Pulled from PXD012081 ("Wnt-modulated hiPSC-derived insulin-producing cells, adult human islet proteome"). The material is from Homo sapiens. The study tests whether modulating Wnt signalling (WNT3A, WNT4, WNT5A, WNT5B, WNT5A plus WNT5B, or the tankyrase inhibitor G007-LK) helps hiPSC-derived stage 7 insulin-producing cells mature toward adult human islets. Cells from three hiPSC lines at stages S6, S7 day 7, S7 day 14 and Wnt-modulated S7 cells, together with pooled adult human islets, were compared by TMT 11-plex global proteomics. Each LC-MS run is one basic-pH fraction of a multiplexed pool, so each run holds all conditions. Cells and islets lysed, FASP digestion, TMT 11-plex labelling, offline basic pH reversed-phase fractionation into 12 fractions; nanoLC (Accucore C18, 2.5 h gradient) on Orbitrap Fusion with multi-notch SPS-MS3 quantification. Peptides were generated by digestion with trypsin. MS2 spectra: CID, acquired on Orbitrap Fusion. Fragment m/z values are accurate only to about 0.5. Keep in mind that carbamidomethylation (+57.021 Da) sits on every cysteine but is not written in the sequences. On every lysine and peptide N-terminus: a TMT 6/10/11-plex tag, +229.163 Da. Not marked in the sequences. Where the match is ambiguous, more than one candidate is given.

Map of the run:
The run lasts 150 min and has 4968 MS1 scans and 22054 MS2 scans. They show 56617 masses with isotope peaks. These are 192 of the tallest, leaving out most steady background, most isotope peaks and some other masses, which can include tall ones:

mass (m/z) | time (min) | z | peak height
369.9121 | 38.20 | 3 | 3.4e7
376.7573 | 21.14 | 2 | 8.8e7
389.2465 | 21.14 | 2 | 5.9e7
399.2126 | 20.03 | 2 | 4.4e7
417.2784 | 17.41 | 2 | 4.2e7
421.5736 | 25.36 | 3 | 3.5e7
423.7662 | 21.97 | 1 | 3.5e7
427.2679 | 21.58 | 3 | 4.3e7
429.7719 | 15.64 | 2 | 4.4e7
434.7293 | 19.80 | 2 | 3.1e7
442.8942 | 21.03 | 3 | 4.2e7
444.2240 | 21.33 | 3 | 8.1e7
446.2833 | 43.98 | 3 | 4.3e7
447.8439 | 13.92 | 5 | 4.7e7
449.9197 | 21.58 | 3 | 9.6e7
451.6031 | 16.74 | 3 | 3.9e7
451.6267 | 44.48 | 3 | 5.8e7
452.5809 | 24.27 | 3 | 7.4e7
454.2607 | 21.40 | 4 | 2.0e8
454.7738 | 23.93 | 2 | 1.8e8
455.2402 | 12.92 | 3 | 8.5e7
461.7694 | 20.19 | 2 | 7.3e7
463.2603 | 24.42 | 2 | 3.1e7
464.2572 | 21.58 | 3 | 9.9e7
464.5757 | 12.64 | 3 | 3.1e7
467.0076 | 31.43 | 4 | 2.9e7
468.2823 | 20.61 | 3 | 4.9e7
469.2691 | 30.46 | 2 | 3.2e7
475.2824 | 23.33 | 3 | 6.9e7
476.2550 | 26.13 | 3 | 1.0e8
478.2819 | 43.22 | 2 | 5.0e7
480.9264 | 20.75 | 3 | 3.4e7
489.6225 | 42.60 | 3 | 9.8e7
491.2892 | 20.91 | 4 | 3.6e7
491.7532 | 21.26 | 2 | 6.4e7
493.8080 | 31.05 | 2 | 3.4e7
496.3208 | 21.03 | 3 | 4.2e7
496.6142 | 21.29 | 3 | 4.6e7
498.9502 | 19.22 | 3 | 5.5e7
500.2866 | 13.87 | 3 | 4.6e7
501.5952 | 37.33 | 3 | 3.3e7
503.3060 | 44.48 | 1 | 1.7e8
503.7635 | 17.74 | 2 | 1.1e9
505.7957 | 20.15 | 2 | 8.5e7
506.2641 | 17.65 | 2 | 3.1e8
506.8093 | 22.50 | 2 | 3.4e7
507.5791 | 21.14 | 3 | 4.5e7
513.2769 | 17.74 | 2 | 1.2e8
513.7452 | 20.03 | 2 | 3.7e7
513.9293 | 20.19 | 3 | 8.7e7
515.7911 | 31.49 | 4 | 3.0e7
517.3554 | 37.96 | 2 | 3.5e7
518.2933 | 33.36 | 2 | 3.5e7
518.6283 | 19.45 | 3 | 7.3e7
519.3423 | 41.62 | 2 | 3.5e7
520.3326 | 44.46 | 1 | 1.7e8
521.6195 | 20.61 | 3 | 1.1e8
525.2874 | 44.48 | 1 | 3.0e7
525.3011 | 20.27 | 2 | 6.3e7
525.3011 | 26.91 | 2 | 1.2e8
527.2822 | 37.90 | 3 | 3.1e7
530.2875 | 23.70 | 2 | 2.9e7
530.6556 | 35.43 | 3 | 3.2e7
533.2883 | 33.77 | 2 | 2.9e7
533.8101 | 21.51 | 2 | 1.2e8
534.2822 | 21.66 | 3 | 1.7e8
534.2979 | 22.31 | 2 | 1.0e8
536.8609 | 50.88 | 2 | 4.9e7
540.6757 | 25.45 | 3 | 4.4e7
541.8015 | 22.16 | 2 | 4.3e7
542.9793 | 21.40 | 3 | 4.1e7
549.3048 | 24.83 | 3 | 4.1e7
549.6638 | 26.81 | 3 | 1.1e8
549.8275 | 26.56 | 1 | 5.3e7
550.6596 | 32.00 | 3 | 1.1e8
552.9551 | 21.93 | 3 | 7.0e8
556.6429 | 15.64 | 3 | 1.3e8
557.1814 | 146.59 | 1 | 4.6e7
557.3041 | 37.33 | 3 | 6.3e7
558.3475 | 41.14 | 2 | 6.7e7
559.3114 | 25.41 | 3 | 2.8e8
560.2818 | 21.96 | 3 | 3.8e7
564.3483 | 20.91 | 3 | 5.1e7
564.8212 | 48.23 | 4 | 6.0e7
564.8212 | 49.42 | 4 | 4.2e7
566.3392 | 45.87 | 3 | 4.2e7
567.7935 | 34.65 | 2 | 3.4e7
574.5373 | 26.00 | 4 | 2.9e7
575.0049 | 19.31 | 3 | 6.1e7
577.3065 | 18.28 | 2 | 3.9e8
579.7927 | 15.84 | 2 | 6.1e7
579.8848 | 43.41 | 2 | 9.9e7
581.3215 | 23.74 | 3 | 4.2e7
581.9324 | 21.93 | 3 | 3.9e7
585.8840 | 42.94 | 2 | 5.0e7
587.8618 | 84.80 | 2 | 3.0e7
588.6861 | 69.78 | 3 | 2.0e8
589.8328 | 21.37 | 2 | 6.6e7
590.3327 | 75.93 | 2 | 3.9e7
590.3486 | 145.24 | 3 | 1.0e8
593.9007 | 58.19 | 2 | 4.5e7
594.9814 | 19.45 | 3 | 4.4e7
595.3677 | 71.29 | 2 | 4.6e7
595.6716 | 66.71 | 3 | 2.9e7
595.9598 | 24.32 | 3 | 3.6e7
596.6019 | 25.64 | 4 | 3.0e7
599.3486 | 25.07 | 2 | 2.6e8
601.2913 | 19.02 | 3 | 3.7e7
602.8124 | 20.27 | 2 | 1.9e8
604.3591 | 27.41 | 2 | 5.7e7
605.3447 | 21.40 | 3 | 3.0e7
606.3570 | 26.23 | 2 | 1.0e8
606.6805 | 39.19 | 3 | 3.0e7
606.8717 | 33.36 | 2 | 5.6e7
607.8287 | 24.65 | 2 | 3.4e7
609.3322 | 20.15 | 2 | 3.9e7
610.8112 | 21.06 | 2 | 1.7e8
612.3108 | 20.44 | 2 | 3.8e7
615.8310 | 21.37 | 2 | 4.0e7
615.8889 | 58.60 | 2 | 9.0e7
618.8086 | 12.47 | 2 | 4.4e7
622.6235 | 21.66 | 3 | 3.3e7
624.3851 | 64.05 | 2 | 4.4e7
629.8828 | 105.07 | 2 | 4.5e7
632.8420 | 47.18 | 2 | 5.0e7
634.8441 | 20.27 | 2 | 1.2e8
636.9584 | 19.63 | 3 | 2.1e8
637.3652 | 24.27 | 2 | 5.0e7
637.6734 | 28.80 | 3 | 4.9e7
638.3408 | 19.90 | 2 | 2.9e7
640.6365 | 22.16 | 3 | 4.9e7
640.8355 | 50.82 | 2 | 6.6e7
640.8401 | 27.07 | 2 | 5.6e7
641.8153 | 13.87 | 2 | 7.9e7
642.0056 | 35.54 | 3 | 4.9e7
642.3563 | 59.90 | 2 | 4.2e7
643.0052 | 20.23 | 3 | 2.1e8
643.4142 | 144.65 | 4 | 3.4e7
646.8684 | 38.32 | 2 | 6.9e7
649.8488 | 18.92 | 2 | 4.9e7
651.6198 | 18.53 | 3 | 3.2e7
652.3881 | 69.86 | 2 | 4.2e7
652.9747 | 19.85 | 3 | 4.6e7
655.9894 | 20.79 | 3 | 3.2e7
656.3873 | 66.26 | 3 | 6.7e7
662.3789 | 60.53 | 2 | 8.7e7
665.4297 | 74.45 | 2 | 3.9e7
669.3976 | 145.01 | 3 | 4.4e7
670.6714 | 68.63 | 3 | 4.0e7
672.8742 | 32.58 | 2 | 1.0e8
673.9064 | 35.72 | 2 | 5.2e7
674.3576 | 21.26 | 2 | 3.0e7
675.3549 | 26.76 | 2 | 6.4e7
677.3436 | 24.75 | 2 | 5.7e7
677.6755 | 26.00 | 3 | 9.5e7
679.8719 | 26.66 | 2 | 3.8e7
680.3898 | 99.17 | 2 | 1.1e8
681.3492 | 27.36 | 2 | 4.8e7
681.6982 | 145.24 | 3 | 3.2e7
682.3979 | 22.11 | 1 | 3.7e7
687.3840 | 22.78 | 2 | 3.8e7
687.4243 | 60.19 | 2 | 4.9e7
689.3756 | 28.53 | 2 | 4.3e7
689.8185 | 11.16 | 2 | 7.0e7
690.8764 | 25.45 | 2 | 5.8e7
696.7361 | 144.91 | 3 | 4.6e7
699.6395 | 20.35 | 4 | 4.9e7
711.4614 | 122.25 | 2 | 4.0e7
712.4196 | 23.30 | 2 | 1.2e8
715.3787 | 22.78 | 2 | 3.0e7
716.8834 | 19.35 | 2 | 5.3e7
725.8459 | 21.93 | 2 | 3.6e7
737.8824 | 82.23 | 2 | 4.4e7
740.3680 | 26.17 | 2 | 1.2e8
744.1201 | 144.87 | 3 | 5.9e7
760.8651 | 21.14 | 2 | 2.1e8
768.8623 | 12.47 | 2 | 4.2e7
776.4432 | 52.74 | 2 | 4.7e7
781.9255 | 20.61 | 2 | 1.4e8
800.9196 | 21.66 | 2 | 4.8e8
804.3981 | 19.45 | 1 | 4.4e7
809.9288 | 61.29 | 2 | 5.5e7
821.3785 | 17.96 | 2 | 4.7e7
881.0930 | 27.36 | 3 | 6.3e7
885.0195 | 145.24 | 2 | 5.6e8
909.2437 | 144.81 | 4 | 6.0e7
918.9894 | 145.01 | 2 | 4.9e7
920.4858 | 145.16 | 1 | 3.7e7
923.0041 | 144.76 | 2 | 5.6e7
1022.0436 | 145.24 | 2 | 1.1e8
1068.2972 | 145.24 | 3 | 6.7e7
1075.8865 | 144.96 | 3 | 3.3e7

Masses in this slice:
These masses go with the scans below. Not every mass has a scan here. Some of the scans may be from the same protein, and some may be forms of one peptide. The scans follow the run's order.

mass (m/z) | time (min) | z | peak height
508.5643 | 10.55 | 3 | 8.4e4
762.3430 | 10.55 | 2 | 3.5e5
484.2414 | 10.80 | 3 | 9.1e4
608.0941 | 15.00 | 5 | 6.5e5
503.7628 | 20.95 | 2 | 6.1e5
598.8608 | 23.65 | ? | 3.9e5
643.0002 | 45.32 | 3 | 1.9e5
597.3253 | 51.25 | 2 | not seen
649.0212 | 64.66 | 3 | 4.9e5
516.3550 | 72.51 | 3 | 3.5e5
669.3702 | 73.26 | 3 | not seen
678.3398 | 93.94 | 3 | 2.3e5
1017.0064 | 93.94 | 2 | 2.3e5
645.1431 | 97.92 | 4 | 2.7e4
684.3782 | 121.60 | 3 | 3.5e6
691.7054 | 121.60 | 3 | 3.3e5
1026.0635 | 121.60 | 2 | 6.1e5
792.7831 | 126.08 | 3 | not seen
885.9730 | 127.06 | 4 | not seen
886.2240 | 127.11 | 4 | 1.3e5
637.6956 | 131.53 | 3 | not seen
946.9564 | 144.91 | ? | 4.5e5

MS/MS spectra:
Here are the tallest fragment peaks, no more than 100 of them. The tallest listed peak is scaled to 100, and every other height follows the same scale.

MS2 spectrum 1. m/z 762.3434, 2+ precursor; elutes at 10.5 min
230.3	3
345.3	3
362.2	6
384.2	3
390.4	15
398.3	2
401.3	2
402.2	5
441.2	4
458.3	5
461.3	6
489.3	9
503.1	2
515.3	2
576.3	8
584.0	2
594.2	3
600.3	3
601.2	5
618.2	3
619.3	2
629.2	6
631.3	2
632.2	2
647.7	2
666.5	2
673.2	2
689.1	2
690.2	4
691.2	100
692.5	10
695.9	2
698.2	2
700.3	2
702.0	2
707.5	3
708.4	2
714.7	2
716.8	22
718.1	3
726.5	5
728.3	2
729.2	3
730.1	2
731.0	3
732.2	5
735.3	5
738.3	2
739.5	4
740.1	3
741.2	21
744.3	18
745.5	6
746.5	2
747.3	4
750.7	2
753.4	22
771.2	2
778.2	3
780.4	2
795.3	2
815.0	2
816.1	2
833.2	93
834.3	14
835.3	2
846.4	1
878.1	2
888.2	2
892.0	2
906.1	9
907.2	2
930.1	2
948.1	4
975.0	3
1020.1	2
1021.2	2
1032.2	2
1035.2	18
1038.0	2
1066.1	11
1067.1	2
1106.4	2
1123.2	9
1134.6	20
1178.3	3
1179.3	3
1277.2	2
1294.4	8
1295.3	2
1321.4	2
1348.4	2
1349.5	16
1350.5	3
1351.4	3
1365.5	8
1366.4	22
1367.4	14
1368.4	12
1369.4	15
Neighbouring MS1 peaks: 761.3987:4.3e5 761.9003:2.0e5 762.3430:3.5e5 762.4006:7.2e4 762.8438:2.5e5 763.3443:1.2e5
Proposed sequence: CVSDSQCGPER (99%)
Protein: P2X purinoceptor 3 (P2RX3, P56373)
Peak labels: 362.2 = a1 | 390.4 = b1 | 441.2 = y4-NH3 | 458.3 = y4 | 461.3 = a2 | 489.3 = b2 | 576.3 = b3 | 600.3 = y5-H2O | 601.2 = y5-NH3 | 618.2 = y5 | 673.2 = b4-H2O | 691.2 = b4 | 729.2 = y6-NH3 | 753.4 = precursor-H2O++ | 778.2 = b5 | 833.2 = y7 | 834.3 = y7 isotope | 888.2 = b6-H2O | 906.1 = b6 | 907.2 = b6 isotope | 1035.2 = y9 | 1106.4 = b8-NH3 | 1123.2 = b8 | 1134.6 = y10 | 1349.5 = b10 | 1350.5 = b10 isotope

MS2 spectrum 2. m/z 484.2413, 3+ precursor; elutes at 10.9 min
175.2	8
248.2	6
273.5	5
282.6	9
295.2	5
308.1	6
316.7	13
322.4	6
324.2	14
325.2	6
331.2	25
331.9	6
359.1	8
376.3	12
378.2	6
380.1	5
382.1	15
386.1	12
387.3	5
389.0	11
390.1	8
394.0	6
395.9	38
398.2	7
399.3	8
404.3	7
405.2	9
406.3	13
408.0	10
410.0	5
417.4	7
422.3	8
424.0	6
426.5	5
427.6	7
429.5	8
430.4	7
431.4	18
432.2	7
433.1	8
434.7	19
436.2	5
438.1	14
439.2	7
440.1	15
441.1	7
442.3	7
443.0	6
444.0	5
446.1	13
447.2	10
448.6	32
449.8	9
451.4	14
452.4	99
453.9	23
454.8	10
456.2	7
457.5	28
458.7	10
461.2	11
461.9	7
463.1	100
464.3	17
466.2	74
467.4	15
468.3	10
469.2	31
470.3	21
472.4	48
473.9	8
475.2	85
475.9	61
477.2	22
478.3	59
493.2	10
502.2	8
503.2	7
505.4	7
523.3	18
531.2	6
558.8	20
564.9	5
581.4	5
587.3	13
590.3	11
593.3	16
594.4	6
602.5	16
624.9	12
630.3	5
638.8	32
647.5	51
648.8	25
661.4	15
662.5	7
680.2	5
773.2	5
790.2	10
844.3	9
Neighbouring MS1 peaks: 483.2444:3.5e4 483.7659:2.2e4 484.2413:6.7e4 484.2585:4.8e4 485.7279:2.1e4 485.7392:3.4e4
Proposed sequence: CRDEAIAACR (99%)
Protein: Methionine aminopeptidase 1D, mitochondrial (METAP1D, Q6UB28)
Peak labels: 175.2 = y1 | 331.2 = y6++ or b3++ | 395.9 = y7++ or b4++ | 406.3 = y3 | 431.4 = b5++ | 477.2 = y4 | 478.3 = precursor-H2O+++ | 523.3 = b7++ | 558.8 = b8++ | 590.3 = y5 | 638.8 = b9++ | 661.4 = y6 or b3 | 790.2 = b4 or y7

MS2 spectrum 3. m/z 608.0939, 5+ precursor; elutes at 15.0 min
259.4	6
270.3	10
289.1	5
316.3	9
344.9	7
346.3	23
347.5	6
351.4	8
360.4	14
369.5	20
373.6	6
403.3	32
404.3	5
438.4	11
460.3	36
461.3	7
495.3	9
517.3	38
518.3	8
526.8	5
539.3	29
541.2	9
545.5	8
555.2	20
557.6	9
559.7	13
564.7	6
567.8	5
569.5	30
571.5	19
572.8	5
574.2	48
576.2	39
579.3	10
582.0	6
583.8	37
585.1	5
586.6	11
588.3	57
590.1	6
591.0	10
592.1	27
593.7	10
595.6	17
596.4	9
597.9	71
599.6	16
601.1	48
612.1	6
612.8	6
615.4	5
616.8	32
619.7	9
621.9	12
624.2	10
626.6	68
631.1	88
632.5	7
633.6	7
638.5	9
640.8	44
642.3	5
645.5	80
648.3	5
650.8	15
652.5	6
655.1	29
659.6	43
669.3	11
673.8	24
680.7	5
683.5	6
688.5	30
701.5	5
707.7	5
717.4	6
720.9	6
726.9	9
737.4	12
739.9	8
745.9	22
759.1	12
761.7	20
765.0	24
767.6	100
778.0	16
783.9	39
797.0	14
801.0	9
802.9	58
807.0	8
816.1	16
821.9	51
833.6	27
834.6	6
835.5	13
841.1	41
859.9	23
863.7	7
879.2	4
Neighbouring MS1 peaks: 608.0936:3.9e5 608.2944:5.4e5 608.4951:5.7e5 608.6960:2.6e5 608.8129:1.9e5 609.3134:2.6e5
Proposed sequence: AHTPTPGIYM(+15.99)GRPTHSGGGGGGGGGGGGGGGGR (98%)
Protein: Transformer-2 protein homolog alpha (TRA2A, Q13595)
Peak labels: 270.3 = b3++ | 289.1 = y3 | 316.3 = y9++ | 346.3 = y4 | 369.5 = b5++ | 403.3 = y5 | 404.3 = y5 isotope | 438.4 = b2 | 460.3 = y6 | 461.3 = y6 isotope | 517.3 = y7 | 518.3 = y7 isotope | 539.3 = b3 | 574.2 = y8 | 631.1 = y9 | 688.5 = y10 | 737.4 = b5 | 767.6 = y28+++ | 783.9 = b23+++ | 802.9 = b24+++ | 821.9 = b25+++ | 833.6 = y22++ or y30+++ | 841.1 = b26+++

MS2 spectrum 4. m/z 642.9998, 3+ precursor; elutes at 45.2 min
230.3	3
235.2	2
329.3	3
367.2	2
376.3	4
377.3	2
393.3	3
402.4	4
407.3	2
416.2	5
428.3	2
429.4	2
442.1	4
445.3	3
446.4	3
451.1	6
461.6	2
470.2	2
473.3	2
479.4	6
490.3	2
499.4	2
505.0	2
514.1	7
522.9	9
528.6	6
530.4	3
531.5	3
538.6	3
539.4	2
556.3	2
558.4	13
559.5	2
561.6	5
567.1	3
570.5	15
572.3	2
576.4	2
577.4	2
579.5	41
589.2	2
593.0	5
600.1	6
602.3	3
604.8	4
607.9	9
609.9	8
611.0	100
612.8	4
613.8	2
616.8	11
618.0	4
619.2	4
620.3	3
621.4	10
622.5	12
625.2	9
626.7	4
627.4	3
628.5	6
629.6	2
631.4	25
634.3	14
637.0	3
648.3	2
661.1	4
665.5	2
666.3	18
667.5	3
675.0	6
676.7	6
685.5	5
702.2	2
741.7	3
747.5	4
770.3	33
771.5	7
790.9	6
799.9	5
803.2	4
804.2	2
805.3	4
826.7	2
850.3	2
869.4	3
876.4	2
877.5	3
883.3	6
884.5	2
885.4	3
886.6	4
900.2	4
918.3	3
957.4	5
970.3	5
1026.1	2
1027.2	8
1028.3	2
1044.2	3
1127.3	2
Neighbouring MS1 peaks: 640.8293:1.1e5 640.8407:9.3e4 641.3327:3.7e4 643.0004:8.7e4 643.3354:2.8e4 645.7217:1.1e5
Proposed sequence: SQLPDLSGPHSYSPGR (99%)
Protein: Ankyrin repeat and LEM domain-containing protein 2 (ANKLE2, Q86XL3)
Peak labels: 329.3 = y3 | 416.2 = y4 | 445.3 = b2 | 522.9 = y10++ | 558.4 = b3 | 559.5 = b3 isotope | 570.5 = y11-H2O++ | 579.5 = y11++ | 622.5 = b10-H2O++ | 631.4 = b10++ | 666.3 = y6 | 667.5 = y6 isotope | 770.3 = b5 | 771.5 = b5 isotope | 957.4 = y9 | 1027.2 = b8 or y10-NH3

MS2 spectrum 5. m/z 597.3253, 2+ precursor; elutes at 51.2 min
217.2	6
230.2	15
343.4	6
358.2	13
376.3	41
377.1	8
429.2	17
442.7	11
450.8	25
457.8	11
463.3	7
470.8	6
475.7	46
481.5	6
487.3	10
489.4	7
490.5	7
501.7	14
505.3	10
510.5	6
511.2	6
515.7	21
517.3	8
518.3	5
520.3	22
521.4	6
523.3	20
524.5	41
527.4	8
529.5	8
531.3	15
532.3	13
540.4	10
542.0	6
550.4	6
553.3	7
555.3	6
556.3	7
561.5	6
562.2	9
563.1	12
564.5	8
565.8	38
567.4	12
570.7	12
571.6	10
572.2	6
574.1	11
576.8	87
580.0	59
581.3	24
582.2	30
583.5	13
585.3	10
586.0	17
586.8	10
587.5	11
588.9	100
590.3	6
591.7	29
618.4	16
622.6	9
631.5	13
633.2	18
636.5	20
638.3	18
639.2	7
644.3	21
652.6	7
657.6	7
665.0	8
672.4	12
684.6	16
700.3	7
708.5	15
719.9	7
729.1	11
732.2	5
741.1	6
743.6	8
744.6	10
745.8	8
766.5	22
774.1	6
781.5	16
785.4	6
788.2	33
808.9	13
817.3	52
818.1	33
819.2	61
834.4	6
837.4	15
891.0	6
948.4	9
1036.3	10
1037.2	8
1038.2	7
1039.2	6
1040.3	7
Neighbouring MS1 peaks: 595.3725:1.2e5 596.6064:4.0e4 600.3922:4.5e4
Proposed sequence: no confident match

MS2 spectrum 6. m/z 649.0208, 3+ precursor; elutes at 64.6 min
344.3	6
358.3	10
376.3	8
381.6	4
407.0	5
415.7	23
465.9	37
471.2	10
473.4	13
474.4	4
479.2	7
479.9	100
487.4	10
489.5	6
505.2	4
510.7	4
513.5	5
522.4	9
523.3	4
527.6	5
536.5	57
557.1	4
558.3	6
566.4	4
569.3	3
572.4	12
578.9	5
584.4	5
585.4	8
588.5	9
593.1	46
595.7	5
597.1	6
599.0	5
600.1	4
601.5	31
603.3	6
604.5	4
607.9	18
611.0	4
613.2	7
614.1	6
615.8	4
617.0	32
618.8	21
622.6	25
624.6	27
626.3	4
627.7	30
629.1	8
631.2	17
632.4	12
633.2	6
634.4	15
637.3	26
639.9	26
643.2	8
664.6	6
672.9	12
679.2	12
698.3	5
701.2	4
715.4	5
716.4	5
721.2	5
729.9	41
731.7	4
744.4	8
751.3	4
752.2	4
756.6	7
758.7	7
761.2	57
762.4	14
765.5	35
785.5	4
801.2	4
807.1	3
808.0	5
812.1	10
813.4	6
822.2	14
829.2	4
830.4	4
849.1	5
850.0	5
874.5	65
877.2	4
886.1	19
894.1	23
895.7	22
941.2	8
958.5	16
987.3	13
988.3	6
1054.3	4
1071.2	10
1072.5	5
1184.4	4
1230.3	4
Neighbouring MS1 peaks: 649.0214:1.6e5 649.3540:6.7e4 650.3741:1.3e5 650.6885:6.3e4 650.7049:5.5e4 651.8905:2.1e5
Proposed sequence: RLSENEIICNALQR (99%)
Protein: Calcium-binding and coiled-coil domain-containing protein 2 (CALCOCO2, Q13137)
Peak labels: 358.3 = a1 or b4++ | 479.9 = b6++ | 487.4 = y4 | 536.5 = b7++ | 593.1 = b8++ | 601.5 = y5 | 615.8 = y10++ | 672.9 = b9++ | 715.4 = b4 | 729.9 = b10++ | 744.4 = y6-NH3 | 761.2 = y6 | 762.4 = y6 isotope | 765.5 = b11++ | 822.2 = b12++ | 874.5 = y7 | 886.1 = b13++ | 958.5 = b6

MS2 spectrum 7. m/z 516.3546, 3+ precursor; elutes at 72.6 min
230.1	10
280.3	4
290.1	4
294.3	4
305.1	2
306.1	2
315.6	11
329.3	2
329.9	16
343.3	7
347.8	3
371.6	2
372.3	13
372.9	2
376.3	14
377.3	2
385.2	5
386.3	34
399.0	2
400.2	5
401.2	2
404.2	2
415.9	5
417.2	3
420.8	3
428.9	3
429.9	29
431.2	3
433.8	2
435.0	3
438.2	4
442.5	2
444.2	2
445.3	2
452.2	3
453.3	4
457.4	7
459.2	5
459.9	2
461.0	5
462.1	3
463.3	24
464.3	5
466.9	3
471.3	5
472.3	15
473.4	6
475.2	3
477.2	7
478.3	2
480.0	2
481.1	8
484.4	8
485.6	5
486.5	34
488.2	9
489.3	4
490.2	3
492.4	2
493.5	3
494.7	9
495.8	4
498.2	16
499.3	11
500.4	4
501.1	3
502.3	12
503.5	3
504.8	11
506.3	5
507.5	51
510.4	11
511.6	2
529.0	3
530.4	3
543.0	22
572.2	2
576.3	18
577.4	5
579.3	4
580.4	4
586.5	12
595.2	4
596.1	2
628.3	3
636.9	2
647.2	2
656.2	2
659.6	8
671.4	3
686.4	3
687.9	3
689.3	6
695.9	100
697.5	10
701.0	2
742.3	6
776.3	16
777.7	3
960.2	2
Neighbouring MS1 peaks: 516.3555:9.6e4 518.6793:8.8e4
Proposed sequence: KAISLLSK (99%)
Protein: Damage-control phosphatase ARMT1 (ARMT1, Q9H993)
Peak labels: 329.9 = b2++ | 376.3 = y1 | 377.3 = y1 isotope | 386.3 = b3++ | 429.9 = b4++ | 463.3 = y2 | 464.3 = y2 isotope | 486.5 = b5++ | 510.4 = precursor-H2O+++ | 543.0 = b6++ | 576.3 = y3 | 577.4 = y3 isotope | 586.5 = b7++ | 776.3 = y5

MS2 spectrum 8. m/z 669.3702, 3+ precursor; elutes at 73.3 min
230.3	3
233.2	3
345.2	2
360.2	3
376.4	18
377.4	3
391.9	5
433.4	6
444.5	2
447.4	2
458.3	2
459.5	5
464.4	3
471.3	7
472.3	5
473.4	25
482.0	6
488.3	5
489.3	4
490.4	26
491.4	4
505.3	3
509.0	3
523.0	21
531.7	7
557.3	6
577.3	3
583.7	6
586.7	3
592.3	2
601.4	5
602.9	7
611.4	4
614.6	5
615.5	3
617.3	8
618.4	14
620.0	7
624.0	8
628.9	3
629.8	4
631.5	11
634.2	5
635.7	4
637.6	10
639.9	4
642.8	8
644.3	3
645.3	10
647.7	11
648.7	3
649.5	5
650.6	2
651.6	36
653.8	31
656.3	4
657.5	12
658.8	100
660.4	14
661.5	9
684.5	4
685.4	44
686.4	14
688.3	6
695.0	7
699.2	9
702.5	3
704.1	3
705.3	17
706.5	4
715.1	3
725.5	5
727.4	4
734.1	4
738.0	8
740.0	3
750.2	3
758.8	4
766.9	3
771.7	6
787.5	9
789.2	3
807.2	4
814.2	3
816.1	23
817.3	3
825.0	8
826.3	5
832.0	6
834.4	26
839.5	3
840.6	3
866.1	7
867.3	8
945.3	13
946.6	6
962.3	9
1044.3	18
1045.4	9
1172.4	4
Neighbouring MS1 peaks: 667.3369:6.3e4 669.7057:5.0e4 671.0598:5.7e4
Proposed sequence: DVLQPYVQESQNK (99%)
Protein: Metalloreductase STEAP3 (STEAP3, Q658P3)
Peak labels: 345.2 = b1 | 376.4 = y1 | 377.4 = y1 isotope | 490.4 = y2 | 491.4 = y2 isotope | 523.0 = b7++ | 557.3 = b3 | 618.4 = y3 | 651.6 = b9++ | 685.4 = b4 | 686.4 = b4 isotope | 705.3 = y4 | 706.5 = y4 isotope | 816.1 = b12++ | 834.4 = y5 | 945.3 = b6 | 962.3 = y6

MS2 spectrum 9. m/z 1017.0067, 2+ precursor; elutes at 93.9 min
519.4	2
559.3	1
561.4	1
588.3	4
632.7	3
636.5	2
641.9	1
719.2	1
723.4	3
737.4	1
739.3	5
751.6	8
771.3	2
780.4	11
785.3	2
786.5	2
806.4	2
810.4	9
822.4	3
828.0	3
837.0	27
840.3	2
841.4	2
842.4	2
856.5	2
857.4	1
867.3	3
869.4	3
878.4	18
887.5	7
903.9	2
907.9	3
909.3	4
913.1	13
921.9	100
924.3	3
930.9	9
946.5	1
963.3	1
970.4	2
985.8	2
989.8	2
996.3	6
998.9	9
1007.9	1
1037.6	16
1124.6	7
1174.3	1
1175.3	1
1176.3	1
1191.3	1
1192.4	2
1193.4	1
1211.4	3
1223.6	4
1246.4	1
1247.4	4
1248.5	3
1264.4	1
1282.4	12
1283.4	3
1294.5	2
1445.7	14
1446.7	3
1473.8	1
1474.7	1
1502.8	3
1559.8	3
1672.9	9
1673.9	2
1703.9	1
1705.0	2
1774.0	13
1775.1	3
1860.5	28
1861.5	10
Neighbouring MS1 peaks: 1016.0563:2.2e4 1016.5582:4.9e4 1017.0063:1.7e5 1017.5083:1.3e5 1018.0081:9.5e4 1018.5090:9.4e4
Proposed sequence: TTSGYAGGLSSAYGGLTSPG (99%)
Protein: Keratin, type II cytoskeletal 8 (KRT8, P05787) (or a close relative)
Peak labels: 588.3 = y7 | 739.3 = b5 | 751.6 = y8 | 810.4 = b6 | 822.4 = y9 | 867.3 = b7 | 909.3 = y10 | 924.3 = b8 | 996.3 = y11 | 1037.6 = b9 | 1124.6 = b10 | 1211.4 = b11 | 1223.6 = y14 | 1282.4 = b12 | 1283.4 = b12 isotope | 1294.5 = y15 | 1445.7 = b13 | 1446.7 = b13 isotope | 1502.8 = b14 | 1559.8 = b15 | 1672.9 = b16 | 1673.9 = b16 isotope | 1774.0 = b17 | 1775.1 = b17 isotope

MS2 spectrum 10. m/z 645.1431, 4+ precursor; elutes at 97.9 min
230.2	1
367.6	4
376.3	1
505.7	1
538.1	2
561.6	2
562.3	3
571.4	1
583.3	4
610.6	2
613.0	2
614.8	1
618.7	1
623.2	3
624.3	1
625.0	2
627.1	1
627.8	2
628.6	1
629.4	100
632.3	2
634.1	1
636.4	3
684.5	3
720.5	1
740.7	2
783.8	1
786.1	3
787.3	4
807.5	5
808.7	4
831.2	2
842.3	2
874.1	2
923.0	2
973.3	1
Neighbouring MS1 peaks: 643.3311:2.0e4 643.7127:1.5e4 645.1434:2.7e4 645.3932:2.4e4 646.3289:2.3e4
Proposed sequence: EVLLFPAM(+15.99)KPEDKK (90%)
Protein: Lysine--tRNA ligase (KARS1, Q15046)
Peak labels: 367.6 = y2++ | 538.1 = y5++ | 583.3 = y9+++ | 632.3 = y10+++ | 684.5 = b4 | 874.1 = y9++

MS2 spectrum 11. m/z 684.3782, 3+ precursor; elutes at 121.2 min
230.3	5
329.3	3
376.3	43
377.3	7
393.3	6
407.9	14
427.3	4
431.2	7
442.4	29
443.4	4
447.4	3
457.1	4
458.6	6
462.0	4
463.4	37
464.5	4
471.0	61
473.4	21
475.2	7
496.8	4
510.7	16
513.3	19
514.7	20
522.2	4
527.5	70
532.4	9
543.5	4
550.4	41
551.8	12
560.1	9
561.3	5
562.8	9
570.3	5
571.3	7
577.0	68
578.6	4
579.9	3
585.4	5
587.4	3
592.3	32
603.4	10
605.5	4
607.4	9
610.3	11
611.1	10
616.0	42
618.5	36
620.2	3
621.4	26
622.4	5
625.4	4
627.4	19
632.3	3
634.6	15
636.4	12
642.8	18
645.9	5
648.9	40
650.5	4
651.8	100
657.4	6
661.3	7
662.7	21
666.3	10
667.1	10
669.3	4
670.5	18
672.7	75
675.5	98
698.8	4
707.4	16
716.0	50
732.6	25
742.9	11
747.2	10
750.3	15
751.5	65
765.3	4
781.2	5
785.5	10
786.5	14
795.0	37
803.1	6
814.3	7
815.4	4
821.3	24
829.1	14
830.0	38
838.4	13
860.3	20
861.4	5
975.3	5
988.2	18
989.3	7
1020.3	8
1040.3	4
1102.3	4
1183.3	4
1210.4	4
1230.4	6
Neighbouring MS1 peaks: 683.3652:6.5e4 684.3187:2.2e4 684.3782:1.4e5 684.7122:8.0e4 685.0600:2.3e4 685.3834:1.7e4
Proposed sequence: AFLDALQNQAEASSK (90%)
Protein: Heat shock protein 75 kDa, mitochondrial (TRAP1, Q12931)
Peak labels: 376.3 = y1 | 377.3 = y1 isotope | 463.4 = y2 | 464.5 = y2 isotope | 532.4 = y8++ or y3-H2O | 550.4 = y3 | 551.8 = b8++ | 603.4 = y4-H2O | 616.0 = b9++ | 621.4 = y4 | 622.4 = y4 isotope | 651.8 = b10++ | 716.0 = b11++ | 750.3 = y5 | 751.5 = b12++ | 795.0 = b13++ | 821.3 = y6 | 838.4 = b14++

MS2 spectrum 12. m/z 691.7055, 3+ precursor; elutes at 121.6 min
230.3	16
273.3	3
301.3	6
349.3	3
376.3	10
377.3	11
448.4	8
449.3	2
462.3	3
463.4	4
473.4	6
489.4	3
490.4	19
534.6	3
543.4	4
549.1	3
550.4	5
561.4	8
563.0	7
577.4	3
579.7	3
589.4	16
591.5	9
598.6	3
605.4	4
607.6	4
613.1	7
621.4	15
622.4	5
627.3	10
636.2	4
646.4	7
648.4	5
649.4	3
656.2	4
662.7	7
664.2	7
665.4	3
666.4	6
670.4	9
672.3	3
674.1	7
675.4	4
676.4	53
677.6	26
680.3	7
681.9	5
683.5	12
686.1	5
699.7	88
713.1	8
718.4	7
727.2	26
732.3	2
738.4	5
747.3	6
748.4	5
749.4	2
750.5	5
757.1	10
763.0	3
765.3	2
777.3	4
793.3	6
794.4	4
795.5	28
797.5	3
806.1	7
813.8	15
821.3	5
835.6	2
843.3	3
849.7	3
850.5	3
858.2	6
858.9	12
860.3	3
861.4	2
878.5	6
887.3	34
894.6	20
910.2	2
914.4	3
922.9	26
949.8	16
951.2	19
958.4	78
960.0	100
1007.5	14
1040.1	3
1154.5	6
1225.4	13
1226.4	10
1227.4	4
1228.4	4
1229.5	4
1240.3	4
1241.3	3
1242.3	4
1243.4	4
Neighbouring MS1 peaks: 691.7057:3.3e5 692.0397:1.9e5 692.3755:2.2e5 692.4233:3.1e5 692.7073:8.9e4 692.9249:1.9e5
Proposed sequence: unassigned

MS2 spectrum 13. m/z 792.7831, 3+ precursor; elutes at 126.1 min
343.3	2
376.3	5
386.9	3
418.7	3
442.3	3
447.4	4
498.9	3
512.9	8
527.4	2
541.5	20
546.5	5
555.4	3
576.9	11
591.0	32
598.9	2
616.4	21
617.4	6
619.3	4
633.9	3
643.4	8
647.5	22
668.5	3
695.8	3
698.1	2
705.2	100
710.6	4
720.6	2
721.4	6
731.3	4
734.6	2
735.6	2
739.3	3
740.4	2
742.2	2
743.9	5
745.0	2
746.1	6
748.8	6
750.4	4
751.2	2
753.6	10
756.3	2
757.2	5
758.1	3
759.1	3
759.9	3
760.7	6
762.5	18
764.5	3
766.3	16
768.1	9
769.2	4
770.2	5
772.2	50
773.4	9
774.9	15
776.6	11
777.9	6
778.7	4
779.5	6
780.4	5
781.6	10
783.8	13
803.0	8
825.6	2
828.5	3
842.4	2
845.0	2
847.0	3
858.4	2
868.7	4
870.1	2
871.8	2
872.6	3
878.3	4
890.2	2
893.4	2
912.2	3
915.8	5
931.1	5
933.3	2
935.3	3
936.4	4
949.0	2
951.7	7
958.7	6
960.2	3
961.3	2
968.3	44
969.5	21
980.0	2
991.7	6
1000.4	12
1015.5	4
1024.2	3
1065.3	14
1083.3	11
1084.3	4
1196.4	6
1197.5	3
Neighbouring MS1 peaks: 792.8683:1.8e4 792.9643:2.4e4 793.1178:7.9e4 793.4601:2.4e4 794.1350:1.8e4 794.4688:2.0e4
Proposed sequence: STPQFPHGVIDPVPEVAK (99%)
Protein: Sphingosine-1-phosphate lyase 1 (SGPL1, O95470)
Peak labels: 541.5 = b8++ | 591.0 = b9++ | 647.5 = b10++ or y16-H2O+++ | 705.2 = b11++ | 753.6 = b12++ | 772.2 = y5 | 803.0 = b13++ | 968.3 = y7 | 969.5 = y7 isotope | 1065.3 = y8-H2O | 1083.3 = y8 | 1084.3 = y8 isotope | 1196.4 = y9 | 1197.5 = y9 isotope

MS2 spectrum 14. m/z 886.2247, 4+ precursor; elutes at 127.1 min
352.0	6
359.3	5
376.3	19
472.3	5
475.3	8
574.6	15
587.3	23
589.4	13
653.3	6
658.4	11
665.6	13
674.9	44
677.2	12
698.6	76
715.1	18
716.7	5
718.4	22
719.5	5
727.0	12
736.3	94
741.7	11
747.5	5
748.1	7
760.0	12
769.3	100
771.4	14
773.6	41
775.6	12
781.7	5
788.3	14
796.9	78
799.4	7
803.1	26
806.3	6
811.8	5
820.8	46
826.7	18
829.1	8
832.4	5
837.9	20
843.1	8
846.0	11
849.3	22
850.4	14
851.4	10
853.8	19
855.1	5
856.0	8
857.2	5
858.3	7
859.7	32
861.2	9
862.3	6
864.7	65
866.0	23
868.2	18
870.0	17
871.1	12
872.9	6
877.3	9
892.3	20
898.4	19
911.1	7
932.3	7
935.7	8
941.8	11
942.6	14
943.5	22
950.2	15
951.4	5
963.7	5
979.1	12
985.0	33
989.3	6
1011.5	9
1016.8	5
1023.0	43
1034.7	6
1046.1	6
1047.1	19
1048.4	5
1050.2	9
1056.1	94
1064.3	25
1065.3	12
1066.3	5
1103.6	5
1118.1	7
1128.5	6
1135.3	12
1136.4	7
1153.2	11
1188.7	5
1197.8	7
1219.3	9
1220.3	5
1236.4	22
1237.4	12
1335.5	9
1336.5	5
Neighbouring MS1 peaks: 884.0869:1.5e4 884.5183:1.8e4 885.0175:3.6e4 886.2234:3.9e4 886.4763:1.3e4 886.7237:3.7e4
Proposed sequence: KDGQM(+15.99)LPGEDEPLHALVTANTMENVK at M+1 (85%); alternatively KDGQMLP(+15.99)GEDEPLHALVTANTMENVK at M+1 (15%)
Localization is not certain.
Protein: Splicing factor 1 (SF1, Q15637)
Peak labels (best match): 376.3 = y1 | 475.3 = y2 | 574.6 = b6++ | 587.3 = b1 | 589.4 = y3 | 674.9 = b14+++ | 718.4 = y4 | 719.5 = y4 isotope | 736.3 = b16+++ | 769.3 = b17+++ | 773.6 = b10++ | 826.7 = b19+++ | 829.1 = y13++ | 832.4 = y5-NH3 | 837.9 = b11++ | 849.3 = y5 | 850.4 = y5 isotope | 864.7 = b20+++ | 985.0 = b23+++ | 1011.5 = b14++ | 1023.0 = b24+++ | 1047.1 = b15++ or y17-H2O++ | 1056.1 = y17++ | 1064.3 = y7 | 1065.3 = y7 isotope | 1103.6 = b16++ | 1135.3 = y8 | 1136.4 = y8 isotope | 1153.2 = b17++ | 1197.8 = y20++ | 1335.5 = y10 | 1336.5 = y10 isotope

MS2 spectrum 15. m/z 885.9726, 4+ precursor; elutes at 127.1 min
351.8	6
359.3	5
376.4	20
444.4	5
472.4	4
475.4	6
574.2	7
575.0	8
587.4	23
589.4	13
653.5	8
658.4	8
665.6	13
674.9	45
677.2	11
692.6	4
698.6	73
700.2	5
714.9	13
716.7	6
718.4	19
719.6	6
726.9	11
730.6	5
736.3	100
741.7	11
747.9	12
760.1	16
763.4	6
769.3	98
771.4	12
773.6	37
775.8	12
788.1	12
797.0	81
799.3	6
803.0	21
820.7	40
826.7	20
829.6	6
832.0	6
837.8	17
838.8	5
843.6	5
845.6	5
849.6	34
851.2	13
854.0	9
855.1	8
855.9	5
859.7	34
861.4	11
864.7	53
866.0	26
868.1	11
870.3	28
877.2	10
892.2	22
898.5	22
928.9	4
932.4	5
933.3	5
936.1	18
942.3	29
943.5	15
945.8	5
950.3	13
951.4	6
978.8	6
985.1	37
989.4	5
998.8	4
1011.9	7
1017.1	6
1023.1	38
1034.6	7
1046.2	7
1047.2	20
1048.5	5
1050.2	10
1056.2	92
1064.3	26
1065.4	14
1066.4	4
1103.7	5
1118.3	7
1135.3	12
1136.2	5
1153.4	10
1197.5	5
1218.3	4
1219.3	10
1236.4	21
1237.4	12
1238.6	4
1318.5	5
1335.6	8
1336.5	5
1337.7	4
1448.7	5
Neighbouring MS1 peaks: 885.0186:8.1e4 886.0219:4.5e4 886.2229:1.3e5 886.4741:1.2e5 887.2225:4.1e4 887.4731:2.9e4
Proposed sequence: KDGQM(+15.99)LPGEDEPLHALVTANTMENVK (99%)
Protein: Splicing factor 1 (SF1, Q15637)
Peak labels: 351.8 = b2++ | 376.4 = y1 | 444.4 = b4++ | 475.4 = y2 | 587.4 = b1 | 589.4 = y3 | 674.9 = b14+++ | 698.6 = b15+++ | 718.4 = y4 | 719.6 = y4 isotope | 736.3 = b16+++ | 769.3 = b17+++ | 773.6 = b10++ | 803.0 = b18+++ | 826.7 = b19+++ | 849.6 = y5 | 864.7 = b20+++ | 898.5 = b21+++ | 950.3 = y6 | 951.4 = y6 isotope | 985.1 = b23+++ | 1023.1 = b24+++ | 1034.6 = b5 | 1047.2 = b15++ or y17-H2O++ | 1056.2 = y17++ | 1103.7 = b16++ | 1153.4 = b17++ | 1236.4 = y9 | 1237.4 = y9 isotope | 1448.7 = y11

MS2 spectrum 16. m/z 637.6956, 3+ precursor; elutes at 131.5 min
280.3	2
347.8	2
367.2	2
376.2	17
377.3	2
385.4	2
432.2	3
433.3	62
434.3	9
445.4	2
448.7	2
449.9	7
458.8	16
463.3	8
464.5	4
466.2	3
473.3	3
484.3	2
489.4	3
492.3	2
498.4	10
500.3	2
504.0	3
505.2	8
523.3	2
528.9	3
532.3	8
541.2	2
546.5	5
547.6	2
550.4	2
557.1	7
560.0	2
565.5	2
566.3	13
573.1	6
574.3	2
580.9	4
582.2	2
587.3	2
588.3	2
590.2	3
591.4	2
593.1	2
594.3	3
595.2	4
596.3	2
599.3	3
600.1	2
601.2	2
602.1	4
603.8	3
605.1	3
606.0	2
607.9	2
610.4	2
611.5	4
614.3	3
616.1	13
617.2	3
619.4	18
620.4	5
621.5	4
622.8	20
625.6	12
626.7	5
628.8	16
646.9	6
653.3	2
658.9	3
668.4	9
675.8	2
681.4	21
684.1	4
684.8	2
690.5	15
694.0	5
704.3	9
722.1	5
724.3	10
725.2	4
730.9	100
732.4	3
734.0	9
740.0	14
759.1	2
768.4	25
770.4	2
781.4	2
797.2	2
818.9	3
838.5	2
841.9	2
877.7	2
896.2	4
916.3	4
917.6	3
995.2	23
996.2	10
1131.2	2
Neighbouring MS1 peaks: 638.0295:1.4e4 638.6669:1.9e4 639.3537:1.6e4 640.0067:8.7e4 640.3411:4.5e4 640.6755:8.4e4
Proposed sequence: FM(+15.99)AVSDVPSLSVGK (99%)
Protein: Focadhesin (FOCAD, Q5VW36)
Peak labels: 376.2 = y1 | 433.3 = y2 | 434.3 = y2 isotope | 458.8 = y7++ | 498.4 = b7++ | 532.3 = y3 | 566.3 = y9++ | 619.4 = y4 | 620.4 = y4 isotope | 646.9 = b10++ | 658.9 = y11++ | 681.4 = b11-H2O++ | 690.5 = b11++ | 730.9 = b12-H2O++ | 732.4 = y5 | 740.0 = b12++

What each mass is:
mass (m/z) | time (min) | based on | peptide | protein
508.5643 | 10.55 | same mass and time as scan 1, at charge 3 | CVSDSQCGPER | P2RX3
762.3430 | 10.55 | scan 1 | CVSDSQCGPER | P2RX3
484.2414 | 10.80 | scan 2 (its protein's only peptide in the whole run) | CRDEAIAACR | METAP1D (rests on one peptide)
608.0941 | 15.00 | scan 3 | AHTPTPGIYM(+15.99)GRPTHSGGGGGGGGGGGGGGGGR | TRA2A
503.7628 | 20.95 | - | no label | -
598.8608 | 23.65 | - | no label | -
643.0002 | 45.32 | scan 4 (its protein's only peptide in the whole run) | SQLPDLSGPHSYSPGR | ANKLE2 (rests on one peptide)
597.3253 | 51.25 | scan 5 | no label | -
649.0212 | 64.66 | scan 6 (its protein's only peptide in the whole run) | RLSENEIICNALQR | CALCOCO2 (rests on one peptide)
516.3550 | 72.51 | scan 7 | KAISLLSK | ARMT1
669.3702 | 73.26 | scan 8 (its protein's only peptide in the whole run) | DVLQPYVQESQNK | STEAP3 (rests on one peptide)
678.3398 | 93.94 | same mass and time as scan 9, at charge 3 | TTSGYAGGLSSAYGGLTSPG | KRT8 (or a close relative)
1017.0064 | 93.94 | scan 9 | TTSGYAGGLSSAYGGLTSPG | KRT8 (or a close relative)
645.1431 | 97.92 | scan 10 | EVLLFPAM(+15.99)KPEDKK | KARS1
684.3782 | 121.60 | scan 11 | AFLDALQNQAEASSK | TRAP1
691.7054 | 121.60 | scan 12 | no label | -
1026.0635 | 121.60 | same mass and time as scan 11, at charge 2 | AFLDALQNQAEASSK | TRAP1
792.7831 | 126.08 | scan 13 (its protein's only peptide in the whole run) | STPQFPHGVIDPVPEVAK | SGPL1 (rests on one peptide)
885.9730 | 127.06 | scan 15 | KDGQM(+15.99)LPGEDEPLHALVTANTMENVK | SF1
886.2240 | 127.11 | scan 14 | KDGQM(+15.99)LPGEDEPLHALVTANTMENVK at M+1 (site uncertain) | SF1
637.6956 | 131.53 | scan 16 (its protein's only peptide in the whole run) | FM(+15.99)AVSDVPSLSVGK | FOCAD (rests on one peptide)
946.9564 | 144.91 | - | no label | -